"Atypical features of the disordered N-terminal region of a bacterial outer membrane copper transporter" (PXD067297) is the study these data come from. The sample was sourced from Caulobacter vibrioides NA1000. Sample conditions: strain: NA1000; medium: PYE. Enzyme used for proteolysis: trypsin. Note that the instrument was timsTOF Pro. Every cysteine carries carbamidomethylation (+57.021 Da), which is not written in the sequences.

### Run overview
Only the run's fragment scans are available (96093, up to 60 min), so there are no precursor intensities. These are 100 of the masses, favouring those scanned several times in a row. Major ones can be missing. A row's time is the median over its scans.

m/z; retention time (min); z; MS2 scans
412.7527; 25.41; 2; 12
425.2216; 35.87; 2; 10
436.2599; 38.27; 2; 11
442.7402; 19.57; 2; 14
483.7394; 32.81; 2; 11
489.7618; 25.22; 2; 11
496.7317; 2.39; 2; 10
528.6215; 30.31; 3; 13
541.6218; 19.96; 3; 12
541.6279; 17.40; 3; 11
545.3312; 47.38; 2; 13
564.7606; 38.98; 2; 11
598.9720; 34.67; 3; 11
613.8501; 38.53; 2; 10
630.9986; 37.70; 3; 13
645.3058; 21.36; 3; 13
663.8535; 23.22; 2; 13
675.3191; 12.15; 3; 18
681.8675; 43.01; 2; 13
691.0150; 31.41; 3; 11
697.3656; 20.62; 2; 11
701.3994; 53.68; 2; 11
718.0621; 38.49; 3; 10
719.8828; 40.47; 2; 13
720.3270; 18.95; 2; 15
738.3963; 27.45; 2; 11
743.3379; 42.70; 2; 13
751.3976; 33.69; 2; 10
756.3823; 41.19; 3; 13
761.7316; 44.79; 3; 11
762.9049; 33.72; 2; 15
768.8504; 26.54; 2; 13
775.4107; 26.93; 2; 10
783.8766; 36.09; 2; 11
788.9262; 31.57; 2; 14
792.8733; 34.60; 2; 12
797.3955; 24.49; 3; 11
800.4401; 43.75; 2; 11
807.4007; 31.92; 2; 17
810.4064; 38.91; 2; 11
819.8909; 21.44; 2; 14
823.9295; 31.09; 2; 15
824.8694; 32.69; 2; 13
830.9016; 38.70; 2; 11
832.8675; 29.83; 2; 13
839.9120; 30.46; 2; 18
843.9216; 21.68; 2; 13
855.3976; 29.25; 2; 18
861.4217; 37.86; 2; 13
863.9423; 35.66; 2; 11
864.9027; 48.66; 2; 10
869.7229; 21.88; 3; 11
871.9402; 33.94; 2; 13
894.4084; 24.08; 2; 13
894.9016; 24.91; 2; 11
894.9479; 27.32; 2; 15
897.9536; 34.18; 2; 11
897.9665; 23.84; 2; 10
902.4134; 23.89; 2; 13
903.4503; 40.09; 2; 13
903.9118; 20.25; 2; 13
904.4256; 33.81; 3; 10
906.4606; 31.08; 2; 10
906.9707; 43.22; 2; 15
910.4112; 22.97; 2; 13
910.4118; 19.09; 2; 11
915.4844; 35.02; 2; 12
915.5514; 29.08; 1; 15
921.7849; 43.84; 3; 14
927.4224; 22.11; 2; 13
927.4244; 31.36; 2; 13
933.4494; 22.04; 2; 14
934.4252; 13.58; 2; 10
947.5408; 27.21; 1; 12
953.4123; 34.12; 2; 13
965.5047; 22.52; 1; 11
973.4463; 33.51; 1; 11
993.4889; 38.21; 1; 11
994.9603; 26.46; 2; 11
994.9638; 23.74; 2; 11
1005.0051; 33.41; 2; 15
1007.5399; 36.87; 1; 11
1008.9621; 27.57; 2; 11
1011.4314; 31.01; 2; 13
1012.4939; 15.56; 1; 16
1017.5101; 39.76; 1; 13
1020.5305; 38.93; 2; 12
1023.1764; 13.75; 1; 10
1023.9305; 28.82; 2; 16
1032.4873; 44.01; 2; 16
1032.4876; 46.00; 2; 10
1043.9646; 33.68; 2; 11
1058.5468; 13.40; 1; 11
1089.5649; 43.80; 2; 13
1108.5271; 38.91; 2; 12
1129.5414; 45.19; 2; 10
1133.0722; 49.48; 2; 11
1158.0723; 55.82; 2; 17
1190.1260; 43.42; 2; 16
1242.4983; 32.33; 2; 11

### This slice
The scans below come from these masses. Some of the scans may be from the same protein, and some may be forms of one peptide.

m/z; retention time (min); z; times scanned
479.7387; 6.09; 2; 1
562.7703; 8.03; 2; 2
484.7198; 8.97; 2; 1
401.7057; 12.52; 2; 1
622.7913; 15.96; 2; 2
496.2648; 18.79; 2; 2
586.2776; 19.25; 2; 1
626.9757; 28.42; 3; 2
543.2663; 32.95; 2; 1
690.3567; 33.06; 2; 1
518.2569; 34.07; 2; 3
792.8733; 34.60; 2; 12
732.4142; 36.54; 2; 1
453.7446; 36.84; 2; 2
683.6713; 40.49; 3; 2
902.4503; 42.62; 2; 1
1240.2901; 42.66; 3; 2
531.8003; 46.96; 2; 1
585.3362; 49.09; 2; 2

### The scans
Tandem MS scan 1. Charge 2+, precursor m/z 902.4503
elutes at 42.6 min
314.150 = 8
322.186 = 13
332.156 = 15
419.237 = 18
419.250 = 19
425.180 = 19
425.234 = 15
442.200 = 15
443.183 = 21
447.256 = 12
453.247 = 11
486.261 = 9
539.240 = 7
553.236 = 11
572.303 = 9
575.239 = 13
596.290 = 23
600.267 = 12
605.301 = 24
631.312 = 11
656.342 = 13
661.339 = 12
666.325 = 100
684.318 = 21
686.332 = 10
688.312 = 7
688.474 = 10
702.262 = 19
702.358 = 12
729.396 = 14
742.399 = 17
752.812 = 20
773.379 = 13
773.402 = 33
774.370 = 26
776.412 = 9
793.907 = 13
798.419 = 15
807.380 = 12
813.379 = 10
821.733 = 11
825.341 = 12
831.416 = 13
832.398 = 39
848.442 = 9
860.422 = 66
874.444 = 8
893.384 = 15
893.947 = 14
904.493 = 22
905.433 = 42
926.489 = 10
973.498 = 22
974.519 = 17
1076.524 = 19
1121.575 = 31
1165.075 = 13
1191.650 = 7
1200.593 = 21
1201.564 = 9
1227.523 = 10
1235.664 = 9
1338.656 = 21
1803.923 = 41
Peak identities:
m/z 322.19: y2 +FR
m/z 419.24: y3 +P
m/z 605.30: y5 +GE
m/z 773.40: y7 +PA
m/z 860.42: y8 +S
m/z 973.50: y9 +I
m/z 443.18: b5
m/z 684.32: b7 +QL
m/z 831.42: b8 +F
m/z 793.91: y15-NH3²⁺
m/z 425.18: b5-H2O
m/z 553.24: b6-H2O
m/z 666.33: b7-H2O
m/z 813.38: b8-H2O
m/z 926.49: b9-H2O
m/z 893.95: p-NH3²⁺
Potential peptides:
#1 EAGGQQLFISPAGEPFR	99%
From: EF-hand domain protein (CCNA_01238, A0A0H3C8Y9)

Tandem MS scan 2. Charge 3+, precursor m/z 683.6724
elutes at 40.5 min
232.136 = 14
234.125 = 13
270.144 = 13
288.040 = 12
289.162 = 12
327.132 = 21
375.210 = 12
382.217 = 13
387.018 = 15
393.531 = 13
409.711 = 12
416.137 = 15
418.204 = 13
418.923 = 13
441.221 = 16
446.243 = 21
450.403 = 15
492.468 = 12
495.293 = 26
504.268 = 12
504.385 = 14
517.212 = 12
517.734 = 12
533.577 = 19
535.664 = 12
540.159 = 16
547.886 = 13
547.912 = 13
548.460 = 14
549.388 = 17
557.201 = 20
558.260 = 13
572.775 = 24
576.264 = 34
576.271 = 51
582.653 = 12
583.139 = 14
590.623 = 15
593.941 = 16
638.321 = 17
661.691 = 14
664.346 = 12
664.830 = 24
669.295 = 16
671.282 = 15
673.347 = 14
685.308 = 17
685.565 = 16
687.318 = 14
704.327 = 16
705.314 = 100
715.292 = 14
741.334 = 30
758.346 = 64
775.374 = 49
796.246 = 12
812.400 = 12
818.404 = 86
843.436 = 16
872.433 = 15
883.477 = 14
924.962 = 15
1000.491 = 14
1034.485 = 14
Peak identities:
m/z 289.16: y2 +NR
m/z 418.20: y3 +E
m/z 576.27: y5 +GT
m/z 705.31: y6 +E
m/z 818.40: y7 +L
m/z 409.71: y7²⁺
m/z 673.35: y12²⁺
m/z 704.33: b6
m/z 775.37: b7 +A
m/z 558.26: y5-H2O
m/z 572.78: y10-NH3²⁺
m/z 664.35: y12-H2O²⁺
m/z 664.83: y12-NH3²⁺
m/z 687.32: b6-NH3
m/z 758.35: b7-NH3
Potential peptides:
#1 SNQNFLALQSQLEGTENR	90%
From: LemA protein (CCNA_03568, A0A0H3CDF3)

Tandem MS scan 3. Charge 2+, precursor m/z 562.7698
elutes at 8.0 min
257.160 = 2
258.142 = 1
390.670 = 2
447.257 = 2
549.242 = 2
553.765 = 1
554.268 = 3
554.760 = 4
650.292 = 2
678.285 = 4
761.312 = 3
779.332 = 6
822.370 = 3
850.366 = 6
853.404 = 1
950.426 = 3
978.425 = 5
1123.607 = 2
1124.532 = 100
Peak identities:
m/z 447.26: y4
m/z 853.40: y7 +YNE
m/z 549.24: b4
m/z 678.29: b5 +E
m/z 779.33: b6 +T
m/z 850.37: b7 +A
m/z 978.43: b8 +Q
m/z 257.16: y2-H2O
m/z 258.14: y2-NH3
m/z 950.43: y8-H2O
m/z 650.29: a5
m/z 822.37: a7
m/z 553.77: p-H2O²⁺
m/z 1124.53: p
Potential peptides:
#1 RDYNETAQK	99%
From: LemA protein (CCNA_03568, A0A0H3CDF3)

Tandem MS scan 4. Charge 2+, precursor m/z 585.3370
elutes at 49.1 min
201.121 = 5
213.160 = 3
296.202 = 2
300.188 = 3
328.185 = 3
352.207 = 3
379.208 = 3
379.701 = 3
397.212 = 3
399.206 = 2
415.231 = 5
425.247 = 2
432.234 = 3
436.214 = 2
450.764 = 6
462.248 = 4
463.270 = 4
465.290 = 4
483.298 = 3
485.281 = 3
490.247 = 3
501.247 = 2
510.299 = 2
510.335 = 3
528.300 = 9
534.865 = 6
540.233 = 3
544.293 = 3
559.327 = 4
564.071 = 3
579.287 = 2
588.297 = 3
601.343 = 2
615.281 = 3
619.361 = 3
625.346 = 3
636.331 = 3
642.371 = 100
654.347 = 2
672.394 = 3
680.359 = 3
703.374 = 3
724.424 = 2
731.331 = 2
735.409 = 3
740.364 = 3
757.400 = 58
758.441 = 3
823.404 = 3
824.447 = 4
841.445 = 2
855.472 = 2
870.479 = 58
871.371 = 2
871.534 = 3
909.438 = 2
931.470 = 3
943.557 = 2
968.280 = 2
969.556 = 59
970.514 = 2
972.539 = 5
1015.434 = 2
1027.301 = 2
Peak identities:
m/z 432.23: y3 +AWR
m/z 642.37: y5 +PL
m/z 757.40: y6 +D
m/z 379.21: y6²⁺
m/z 870.48: y7 +L
m/z 969.56: y8 +V
m/z 485.28: y8²⁺
m/z 201.12: b2 +TV
m/z 300.19: b3 +V
m/z 528.30: b5 +LD
m/z 625.35: b6 +P
m/z 740.36: y6-NH3
m/z 510.30: b5-H2O
m/z 213.16: int(VL)
m/z 328.19: int(VLD)
Potential peptides:
#1 TVVLDPLAWR	99%
From: DUF2491 domain-containing protein (CCNA_02449, A0A0H3C9T3)

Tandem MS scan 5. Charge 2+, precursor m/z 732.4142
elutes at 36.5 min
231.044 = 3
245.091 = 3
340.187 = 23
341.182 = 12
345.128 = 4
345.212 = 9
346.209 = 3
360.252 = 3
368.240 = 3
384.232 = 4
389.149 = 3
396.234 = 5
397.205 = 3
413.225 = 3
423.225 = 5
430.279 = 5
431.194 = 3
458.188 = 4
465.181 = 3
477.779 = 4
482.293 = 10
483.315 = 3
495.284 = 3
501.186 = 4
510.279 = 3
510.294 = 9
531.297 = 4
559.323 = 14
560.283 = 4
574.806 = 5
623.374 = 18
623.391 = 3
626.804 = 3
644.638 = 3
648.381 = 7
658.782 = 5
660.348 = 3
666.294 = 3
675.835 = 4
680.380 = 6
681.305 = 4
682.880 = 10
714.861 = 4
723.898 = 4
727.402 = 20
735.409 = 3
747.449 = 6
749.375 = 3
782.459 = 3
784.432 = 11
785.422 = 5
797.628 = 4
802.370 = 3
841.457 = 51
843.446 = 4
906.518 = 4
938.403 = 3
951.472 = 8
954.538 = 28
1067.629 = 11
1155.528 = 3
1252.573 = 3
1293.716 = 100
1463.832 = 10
Peak identities:
m/z 559.32: y5
m/z 727.40: y7 +PA
m/z 784.43: y8 +G
m/z 841.46: y9 +G
m/z 954.54: y10 +L
m/z 477.78: y10²⁺
m/z 1067.63: y11 +I
m/z 1293.72: y13 +PE
m/z 682.88: y14²⁺ +A
m/z 397.21: b4
m/z 510.29: b5 +I
m/z 623.37: b6 +L
m/z 723.90: p-NH3²⁺
m/z 1463.83: p
m/z 340.19: int(PEI)
Potential peptides:
#1 VAPEILGGPAPSSLR	99%
From: EF-hand domain protein (CCNA_01238, A0A0H3C8Y9)

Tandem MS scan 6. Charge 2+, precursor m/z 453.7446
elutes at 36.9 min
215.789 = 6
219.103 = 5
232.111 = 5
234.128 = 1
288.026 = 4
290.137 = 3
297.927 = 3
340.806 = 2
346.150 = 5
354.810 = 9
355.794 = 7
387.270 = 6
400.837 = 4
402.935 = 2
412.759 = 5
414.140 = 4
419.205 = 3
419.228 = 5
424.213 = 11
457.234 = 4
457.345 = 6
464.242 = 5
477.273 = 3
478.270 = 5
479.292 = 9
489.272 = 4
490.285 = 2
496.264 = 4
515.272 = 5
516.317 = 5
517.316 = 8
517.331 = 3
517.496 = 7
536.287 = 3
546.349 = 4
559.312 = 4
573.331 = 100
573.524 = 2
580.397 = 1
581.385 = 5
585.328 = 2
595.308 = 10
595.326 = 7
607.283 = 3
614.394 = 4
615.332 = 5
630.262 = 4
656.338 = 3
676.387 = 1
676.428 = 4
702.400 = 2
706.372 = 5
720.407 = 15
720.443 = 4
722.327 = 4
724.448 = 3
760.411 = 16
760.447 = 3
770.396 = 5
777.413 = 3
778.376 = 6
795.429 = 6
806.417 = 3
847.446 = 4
Peak identities:
m/z 387.27: y3 +IVR
m/z 516.32: y4 +E
m/z 573.33: y5 +G
m/z 720.41: y6 +F
m/z 702.40: y6-H2O
Potential peptides:
#1 WFGEIVR	95%
From: TetR-family transcriptional regulator (CCNA_01608, A0A0H3C8I5)

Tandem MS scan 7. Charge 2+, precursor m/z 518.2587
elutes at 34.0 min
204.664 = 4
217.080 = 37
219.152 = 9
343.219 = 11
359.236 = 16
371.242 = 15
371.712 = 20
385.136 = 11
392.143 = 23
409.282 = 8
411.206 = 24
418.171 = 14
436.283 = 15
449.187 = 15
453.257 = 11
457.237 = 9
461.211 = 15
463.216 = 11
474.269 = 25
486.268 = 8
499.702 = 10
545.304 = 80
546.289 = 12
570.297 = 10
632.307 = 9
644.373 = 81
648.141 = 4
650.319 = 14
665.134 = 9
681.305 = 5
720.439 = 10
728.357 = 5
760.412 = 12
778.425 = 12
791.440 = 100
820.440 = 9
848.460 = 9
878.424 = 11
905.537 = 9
Peak identities:
m/z 359.24: y3 +ALR
m/z 474.27: y4 +D
m/z 545.30: y5 +A
m/z 644.37: y6 +V
m/z 791.44: y7 +F
m/z 392.14: b3 +DEF
m/z 457.24: y4-NH3
m/z 217.08: a2
Potential peptides:
#1 DEFVADALR	99%
From: EF-hand domain protein (CCNA_01238, A0A0H3C8Y9)

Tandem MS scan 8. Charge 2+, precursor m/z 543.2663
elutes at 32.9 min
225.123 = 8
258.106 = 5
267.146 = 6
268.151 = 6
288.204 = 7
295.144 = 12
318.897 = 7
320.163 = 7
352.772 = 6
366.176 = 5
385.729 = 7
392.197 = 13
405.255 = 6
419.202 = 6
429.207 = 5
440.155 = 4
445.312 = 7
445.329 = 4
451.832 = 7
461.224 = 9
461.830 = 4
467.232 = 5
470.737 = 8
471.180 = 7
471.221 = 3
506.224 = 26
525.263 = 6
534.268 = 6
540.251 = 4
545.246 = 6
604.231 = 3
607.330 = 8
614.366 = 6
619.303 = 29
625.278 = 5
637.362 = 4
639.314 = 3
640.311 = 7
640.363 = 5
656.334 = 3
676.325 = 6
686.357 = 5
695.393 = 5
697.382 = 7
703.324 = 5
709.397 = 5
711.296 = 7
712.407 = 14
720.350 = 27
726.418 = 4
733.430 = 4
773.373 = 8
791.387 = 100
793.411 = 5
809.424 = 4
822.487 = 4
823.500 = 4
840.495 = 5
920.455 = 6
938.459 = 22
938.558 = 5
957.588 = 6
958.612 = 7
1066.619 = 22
Peak identities:
m/z 506.22: y4
m/z 619.30: y5 +L
m/z 720.35: y6 +T
m/z 791.39: y7 +A
m/z 938.46: y8 +F
m/z 295.14: b2 +FF
m/z 366.18: b3 +A
m/z 467.23: b4 +T
m/z 703.32: y6-NH3
m/z 773.37: y7-H2O
m/z 920.46: y8-H2O
m/z 461.22: y8-NH3²⁺
m/z 267.15: a2
m/z 534.27: p-H2O²⁺
m/z 320.16: int(FAT)
Potential peptides:
#1 FFATLDTDR	99%
From: EF-hand domain protein (CCNA_01238, A0A0H3C8Y9)

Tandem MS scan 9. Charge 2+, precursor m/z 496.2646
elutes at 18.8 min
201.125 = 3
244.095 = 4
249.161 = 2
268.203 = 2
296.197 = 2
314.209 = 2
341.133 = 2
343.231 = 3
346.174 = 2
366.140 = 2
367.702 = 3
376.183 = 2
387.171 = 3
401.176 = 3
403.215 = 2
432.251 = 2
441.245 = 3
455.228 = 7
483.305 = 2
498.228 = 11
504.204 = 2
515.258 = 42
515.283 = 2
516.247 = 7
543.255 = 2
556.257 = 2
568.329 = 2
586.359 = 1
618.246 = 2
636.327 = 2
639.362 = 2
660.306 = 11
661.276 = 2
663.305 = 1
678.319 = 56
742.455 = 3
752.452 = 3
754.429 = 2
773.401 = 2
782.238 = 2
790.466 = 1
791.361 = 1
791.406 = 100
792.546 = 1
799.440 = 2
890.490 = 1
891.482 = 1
Peak identities:
m/z 515.26: y4
m/z 678.32: y5 +Y
m/z 791.41: y6 +I
m/z 890.49: y7 +V
m/z 201.13: b2 +TV
m/z 314.21: b3 +I
m/z 401.18: y3-NH3
m/z 498.23: y4-NH3
m/z 660.31: y5-H2O
m/z 773.40: y6-H2O
m/z 296.20: b3-H2O
m/z 244.10: int(NE)
Potential peptides:
#1 TVIYPNER	99%
From: NADH-quinone oxidoreductase subunit I (nuoI, Q9A6Y4)

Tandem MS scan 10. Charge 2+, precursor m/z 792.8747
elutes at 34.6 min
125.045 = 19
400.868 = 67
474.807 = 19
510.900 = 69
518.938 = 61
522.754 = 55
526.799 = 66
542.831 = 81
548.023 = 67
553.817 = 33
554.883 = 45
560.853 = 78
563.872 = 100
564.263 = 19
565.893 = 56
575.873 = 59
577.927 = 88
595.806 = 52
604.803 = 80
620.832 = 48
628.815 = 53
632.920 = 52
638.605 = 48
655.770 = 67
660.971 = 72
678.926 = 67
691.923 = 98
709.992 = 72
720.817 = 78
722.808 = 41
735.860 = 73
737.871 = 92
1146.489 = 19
Peak identities: none made
Potential peptides: not identified

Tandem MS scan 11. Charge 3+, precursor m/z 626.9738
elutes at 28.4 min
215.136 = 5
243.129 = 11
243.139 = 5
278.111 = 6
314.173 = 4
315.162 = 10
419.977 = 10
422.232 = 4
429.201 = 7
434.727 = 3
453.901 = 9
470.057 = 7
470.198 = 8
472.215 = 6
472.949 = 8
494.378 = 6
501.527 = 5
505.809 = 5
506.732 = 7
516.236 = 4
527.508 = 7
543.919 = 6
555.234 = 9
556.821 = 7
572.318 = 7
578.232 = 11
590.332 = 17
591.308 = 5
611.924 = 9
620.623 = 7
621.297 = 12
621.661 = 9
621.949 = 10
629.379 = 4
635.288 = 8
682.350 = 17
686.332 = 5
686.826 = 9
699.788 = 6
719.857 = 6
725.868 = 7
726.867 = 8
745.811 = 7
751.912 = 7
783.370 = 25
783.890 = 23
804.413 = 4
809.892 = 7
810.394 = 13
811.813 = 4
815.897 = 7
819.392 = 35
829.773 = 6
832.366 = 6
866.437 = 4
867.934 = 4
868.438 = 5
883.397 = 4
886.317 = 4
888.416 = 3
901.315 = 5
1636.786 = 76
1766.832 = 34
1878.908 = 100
Peak identities:
m/z 590.33: y6
m/z 682.35: y13²⁺
m/z 725.87: y14²⁺ +S
m/z 783.37: y15²⁺ +D
m/z 1636.79: y16 +A
m/z 243.13: b2 +IE
m/z 314.17: b3 +A
m/z 429.20: b4 +D
m/z 516.24: b5 +S
m/z 572.32: y6-H2O
m/z 809.89: y16-H2O²⁺
m/z 810.39: y16-NH3²⁺
m/z 555.23: b6-H2O
m/z 215.14: a2
m/z 621.30: p-NH3³⁺
m/z 1878.91: p
Potential peptides:
#1 IEADSGRPWGGYGSSIAR	90%
From: TetR-family transcriptional regulator (CCNA_01608, A0A0H3C8I5)

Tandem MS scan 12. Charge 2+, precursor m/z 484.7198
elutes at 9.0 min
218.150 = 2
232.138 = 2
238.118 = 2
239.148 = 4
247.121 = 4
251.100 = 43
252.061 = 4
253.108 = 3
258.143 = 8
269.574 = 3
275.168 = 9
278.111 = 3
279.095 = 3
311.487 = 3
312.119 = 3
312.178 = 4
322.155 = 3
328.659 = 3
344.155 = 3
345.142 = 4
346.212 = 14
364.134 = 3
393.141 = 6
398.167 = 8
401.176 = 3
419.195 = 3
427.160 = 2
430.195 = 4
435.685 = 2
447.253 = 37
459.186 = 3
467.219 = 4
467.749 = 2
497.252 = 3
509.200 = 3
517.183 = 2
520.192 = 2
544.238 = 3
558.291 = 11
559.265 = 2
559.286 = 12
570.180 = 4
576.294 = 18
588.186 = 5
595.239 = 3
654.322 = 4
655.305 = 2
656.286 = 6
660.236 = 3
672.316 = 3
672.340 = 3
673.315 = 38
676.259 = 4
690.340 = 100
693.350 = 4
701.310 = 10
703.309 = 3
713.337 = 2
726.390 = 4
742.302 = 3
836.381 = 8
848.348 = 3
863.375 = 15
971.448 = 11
Peak identities:
m/z 275.17: y2 +QK
m/z 346.21: y3 +A
m/z 447.25: y4 +T
m/z 576.29: y5 +E
m/z 690.34: y6 +N
m/z 279.10: b2 +DY
m/z 393.14: b3 +N
m/z 258.14: y2-NH3
m/z 558.29: y5-H2O
m/z 559.27: y5-NH3
m/z 672.34: y6-H2O
m/z 673.32: y6-NH3
m/z 836.38: y7-NH3
m/z 676.26: b6-H2O
m/z 251.10: a2
m/z 278.11: int(YN)
Potential peptides:
#1 DYNETAQK	99%
From: LemA protein (CCNA_03568, A0A0H3CDF3)

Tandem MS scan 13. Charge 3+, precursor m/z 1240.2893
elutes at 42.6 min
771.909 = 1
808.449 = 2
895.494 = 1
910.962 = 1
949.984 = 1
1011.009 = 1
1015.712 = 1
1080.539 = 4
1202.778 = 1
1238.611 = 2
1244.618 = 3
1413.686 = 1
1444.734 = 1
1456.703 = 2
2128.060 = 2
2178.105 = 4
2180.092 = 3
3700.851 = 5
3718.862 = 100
Peak identities:
m/z 808.45: y8
m/z 895.49: y9 +S
m/z 1244.62: y12 +DFS
m/z 1444.73: y14 +TV
m/z 949.98: y19²⁺
m/z 2128.06: y22 +SAA
m/z 910.96: b17²⁺
m/z 2178.11: b21
m/z 1080.54: b21-H2O²⁺
m/z 3718.86: p
Potential peptides:
#1 TLYSDQKPAQLFQASAAAQSAPTVDFSSPPTATPPK	60%
From: LemA protein (CCNA_03568, A0A0H3CDF3), if the peptide is right

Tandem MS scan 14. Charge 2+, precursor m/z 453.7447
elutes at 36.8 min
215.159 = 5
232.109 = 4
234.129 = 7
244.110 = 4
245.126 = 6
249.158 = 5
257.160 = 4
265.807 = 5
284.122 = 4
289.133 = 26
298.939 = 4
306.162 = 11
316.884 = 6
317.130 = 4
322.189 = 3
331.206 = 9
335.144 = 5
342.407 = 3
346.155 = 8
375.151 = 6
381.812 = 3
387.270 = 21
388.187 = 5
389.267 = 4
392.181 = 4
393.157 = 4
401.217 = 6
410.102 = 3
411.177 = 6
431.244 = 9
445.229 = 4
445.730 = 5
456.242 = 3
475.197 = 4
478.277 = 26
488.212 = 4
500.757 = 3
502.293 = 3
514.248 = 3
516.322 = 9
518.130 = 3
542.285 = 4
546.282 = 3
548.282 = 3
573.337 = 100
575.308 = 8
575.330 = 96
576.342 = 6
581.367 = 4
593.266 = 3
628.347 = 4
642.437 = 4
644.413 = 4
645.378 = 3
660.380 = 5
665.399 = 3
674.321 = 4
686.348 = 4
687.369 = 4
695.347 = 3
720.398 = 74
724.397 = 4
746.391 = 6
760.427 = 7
The same precursor as scan 6 and at about the same time. The peaks in common include scan 6's y3, y4, y5 and y6.
Peak identities:
m/z 387.27: y3 +IVR
m/z 516.32: y4 +E
m/z 573.34: y5 +G
m/z 720.40: y6 +F
m/z 257.16: y2-NH3
m/z 306.16: a2
m/z 445.23: p-NH3²⁺
Potential peptides:
#1 WFGEIVR	95%
From: TetR-family transcriptional regulator (CCNA_01608, A0A0H3C8I5)

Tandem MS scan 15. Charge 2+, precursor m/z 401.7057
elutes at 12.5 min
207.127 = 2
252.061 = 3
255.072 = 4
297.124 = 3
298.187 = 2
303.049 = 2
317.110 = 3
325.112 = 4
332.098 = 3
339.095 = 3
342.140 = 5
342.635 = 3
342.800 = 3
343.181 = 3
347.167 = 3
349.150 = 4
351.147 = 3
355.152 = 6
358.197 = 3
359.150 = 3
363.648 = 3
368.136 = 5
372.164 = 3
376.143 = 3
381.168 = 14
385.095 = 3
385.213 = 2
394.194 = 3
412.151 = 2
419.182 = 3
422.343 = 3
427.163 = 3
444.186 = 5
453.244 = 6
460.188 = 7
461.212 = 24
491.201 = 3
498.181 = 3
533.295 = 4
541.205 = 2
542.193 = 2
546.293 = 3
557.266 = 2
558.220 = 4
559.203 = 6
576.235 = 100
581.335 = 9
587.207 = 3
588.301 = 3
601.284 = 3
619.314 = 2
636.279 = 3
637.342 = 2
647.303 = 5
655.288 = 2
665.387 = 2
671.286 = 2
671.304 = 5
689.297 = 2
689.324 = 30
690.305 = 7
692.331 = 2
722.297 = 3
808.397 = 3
Peak identities:
m/z 347.17: y3 +GDR
m/z 461.21: y4 +N
m/z 576.24: y5 +D
m/z 689.32: y6 +L
m/z 444.19: y4-NH3
m/z 558.22: y5-H2O
m/z 559.20: y5-NH3
m/z 671.30: y6-H2O
Potential peptides:
#1 LLDNGDR	98%
From: NADH-quinone oxidoreductase subunit I (nuoI, Q9A6Y4)

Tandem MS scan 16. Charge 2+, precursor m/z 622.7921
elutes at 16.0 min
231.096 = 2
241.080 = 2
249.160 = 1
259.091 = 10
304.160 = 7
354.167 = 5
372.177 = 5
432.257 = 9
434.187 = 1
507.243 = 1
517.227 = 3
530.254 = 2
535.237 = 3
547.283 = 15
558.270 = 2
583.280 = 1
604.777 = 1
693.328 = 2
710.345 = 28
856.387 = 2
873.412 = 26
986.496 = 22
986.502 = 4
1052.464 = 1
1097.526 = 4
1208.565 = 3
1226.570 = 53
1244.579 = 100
Peak identities:
m/z 304.16: y2 +ER
m/z 432.26: y3 +K
m/z 547.28: y4 +D
m/z 710.35: y5 +Y
m/z 873.41: y6 +Y
m/z 986.50: y7 +L
m/z 558.27: y8²⁺ +E
m/z 259.09: b2 +EE
m/z 372.18: b3 +L
m/z 535.24: b4 +Y
m/z 530.25: y4-NH3
m/z 693.33: y5-NH3
m/z 856.39: y6-NH3
m/z 1097.53: y8-H2O
m/z 241.08: b2-H2O
m/z 354.17: b3-H2O
m/z 517.23: b4-H2O
m/z 1052.46: b8-H2O
m/z 231.10: a2
m/z 507.24: a4
m/z 1244.58: p
Potential peptides:
#1 EELYYDKER	99%
From: NADH-quinone oxidoreductase subunit I (nuoI, Q9A6Y4)

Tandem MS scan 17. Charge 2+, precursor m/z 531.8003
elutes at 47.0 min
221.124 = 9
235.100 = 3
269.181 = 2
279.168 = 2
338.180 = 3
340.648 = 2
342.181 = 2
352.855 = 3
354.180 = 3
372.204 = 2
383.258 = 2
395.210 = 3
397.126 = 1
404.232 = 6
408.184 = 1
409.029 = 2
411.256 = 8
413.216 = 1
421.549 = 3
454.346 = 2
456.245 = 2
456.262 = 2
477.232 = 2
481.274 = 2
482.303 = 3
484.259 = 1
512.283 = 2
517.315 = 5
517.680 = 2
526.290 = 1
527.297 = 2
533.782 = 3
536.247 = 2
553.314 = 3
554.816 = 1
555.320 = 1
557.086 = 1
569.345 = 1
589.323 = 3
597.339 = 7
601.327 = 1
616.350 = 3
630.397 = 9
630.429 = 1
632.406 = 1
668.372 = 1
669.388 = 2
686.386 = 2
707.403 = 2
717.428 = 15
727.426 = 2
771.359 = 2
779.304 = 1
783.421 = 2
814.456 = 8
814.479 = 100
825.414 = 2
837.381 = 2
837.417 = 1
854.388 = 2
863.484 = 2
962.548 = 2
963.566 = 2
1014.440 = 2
Peak identities:
m/z 404.23: y3 +WAK
m/z 517.32: y4 +L
m/z 630.40: y5 +L
m/z 717.43: y6 +S
m/z 814.48: y7 +P
m/z 481.27: y8²⁺ +F
m/z 221.12: a2
m/z 411.26: int(PSLL)
m/z 597.34: int(PSLLW)
m/z 668.37: int(PSLLWA)
Potential peptides:
#1 TFPSLLWAK	99%
From: LemA protein (CCNA_03568, A0A0H3CDF3)

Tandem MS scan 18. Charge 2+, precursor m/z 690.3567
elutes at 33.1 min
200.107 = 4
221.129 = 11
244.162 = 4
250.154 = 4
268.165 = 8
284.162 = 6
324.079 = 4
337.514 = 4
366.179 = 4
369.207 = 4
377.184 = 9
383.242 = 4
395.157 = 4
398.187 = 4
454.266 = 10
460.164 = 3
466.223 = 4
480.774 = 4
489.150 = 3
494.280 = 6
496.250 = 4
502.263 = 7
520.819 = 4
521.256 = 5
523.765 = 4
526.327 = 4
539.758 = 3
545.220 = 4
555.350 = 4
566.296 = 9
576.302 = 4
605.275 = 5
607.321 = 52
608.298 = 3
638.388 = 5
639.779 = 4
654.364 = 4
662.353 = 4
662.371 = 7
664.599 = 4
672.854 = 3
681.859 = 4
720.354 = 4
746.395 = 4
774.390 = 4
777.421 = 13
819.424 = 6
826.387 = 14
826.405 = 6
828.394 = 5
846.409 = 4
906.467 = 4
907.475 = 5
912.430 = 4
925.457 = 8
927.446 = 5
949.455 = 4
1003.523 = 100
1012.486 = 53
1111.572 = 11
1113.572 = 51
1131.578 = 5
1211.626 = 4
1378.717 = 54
Peak identities:
m/z 607.32: y5
m/z 777.42: y7 +GL
m/z 906.47: y8 +E
m/z 1003.52: y9 +P
m/z 502.26: y9²⁺
m/z 1131.58: y10 +Q
m/z 566.30: y10²⁺
m/z 377.18: b3 +TFQ
m/z 1113.57: y10-H2O
m/z 221.13: a2
m/z 268.17: int(GLP)
Potential peptides:
#1 TFQPEGLPAYTR	90%
From: DUF2491 domain-containing protein (CCNA_02449, A0A0H3C9T3)

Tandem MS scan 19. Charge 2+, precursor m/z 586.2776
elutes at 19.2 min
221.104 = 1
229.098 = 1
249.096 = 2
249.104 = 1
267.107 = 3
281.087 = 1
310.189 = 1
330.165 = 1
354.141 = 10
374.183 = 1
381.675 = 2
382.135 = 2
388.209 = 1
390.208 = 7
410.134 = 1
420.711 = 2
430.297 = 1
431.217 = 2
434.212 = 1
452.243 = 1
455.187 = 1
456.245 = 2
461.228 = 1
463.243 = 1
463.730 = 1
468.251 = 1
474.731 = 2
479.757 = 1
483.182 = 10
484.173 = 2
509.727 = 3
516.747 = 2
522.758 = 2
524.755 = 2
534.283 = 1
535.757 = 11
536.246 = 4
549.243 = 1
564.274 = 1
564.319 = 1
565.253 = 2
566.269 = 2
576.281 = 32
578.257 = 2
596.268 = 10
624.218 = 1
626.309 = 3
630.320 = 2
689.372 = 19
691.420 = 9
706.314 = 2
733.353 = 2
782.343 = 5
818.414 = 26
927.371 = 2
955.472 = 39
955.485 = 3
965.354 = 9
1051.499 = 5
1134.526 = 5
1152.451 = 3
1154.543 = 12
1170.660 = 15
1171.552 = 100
Peak identities:
m/z 390.21: y3 +SQR
m/z 689.37: y5 +LW
m/z 818.41: y6 +E
m/z 955.47: y7 +H
m/z 535.76: y8²⁺ +D
m/z 354.14: b3 +TDH
m/z 483.18: b4 +E
m/z 596.27: b5 +L
m/z 782.34: b6 +W
m/z 578.26: b5-H2O
m/z 455.19: a4
m/z 1171.55: p
m/z 249.10: int(HE-H2O)
m/z 267.11: int(HE)
m/z 382.14: int(DHE)
m/z 566.27: int(HELW)
Potential peptides:
#1 TDHELWSQR	99%
From: DUF2491 domain-containing protein (CCNA_02449, A0A0H3C9T3)

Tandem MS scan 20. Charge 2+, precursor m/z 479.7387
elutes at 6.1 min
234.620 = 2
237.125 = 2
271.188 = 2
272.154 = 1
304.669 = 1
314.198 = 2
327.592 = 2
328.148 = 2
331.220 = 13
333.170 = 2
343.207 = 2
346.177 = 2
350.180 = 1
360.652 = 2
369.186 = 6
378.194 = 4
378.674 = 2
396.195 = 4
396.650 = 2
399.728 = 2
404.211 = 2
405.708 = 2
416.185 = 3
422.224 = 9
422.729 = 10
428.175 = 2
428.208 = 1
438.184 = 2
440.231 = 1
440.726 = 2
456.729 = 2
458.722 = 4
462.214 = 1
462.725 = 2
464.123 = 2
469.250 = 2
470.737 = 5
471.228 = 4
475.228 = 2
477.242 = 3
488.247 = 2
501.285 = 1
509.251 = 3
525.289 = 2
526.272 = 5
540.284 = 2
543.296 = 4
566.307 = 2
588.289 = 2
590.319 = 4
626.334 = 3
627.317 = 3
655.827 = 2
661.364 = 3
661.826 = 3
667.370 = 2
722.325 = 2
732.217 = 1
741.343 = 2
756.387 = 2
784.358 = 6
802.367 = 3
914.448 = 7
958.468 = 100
Peak identities:
m/z 331.22: y2 +RR
m/z 543.30: y4 +PD
m/z 272.15: y4²⁺
m/z 422.22: y7²⁺ +AQT
m/z 416.19: b4
m/z 784.36: b7 +PDR
m/z 314.20: y2-NH3
m/z 525.29: y4-H2O
m/z 526.27: y4-NH3
m/z 626.33: y5-H2O
m/z 627.32: y5-NH3
m/z 378.19: y6-NH3²⁺
m/z 470.74: p-H2O²⁺
m/z 471.23: p-NH3²⁺
m/z 958.47: p
m/z 369.19: int(PDR)
Potential peptides:
#1 DAQTPDRR	95%
From: DUF2491 domain-containing protein (CCNA_02449, A0A0H3C9T3)

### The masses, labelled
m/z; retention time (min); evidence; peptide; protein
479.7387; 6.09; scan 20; DAQTPDRR; DUF2491 domain-containing protein (A0A0H3C9T3)
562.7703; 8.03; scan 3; RDYNETAQK; LemA protein (A0A0H3CDF3)
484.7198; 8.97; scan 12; DYNETAQK; LemA protein (A0A0H3CDF3)
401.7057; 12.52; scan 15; LLDNGDR; nuoI
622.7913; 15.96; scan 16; EELYYDKER; nuoI
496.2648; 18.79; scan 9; TVIYPNER; nuoI
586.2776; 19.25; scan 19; TDHELWSQR; DUF2491 domain-containing protein (A0A0H3C9T3)
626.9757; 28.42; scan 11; IEADSGRPWGGYGSSIAR; TetR-family transcriptional regulator (A0A0H3C8I5)
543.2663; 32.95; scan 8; FFATLDTDR; EF-hand domain protein (A0A0H3C8Y9)
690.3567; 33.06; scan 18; TFQPEGLPAYTR; DUF2491 domain-containing protein (A0A0H3C9T3)
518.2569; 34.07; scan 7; DEFVADALR; EF-hand domain protein (A0A0H3C8Y9)
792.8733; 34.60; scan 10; unassigned; -
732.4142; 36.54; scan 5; VAPEILGGPAPSSLR; EF-hand domain protein (A0A0H3C8Y9)
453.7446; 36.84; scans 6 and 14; WFGEIVR; TetR-family transcriptional regulator (A0A0H3C8I5)
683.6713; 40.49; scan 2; SNQNFLALQSQLEGTENR; LemA protein (A0A0H3CDF3)
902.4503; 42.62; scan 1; EAGGQQLFISPAGEPFR; EF-hand domain protein (A0A0H3C8Y9)
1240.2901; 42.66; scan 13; TLYSDQKPAQLFQASAAAQSAPTVDFSSPPTATPPK (uncertain); LemA protein (A0A0H3CDF3), if the peptide is right
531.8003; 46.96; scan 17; TFPSLLWAK; LemA protein (A0A0H3CDF3)
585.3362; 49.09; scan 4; TVVLDPLAWR; DUF2491 domain-containing protein (A0A0H3C9T3)

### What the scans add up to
- Scans 1, 5, 7 and 8: 4 peptides of EF-hand domain protein (CCNA_01238, A0A0H3C8Y9). These scans cover residues 42-58, 85-102 and 118-132 of its 242 residues.
- Scans 2, 3, 12 and 17: 4 peptides of LemA protein (CCNA_03568, A0A0H3CDF3). These scans cover residues 132-149, 155-163 and 170-178 of its 216 residues. Scan 13 may belong here too.
- Scans 4, 18, 19 and 20: 4 peptides of DUF2491 domain-containing protein (CCNA_02449, A0A0H3C9T3). These scans cover residues 30-39, 111-119, 124-135 and 159-166 of its 217 residues.
- Scans 6, 11 and 14: 2 peptides of TetR-family transcriptional regulator (CCNA_01608, A0A0H3C8I5). These scans cover residues 87-104 and 195-201 of its 224 residues.
- Scans 9, 15 and 16: 3 peptides of NADH-quinone oxidoreductase subunit I (nuoI, Q9A6Y4). These scans cover residues 34-41 and 132-147 of its 163 residues.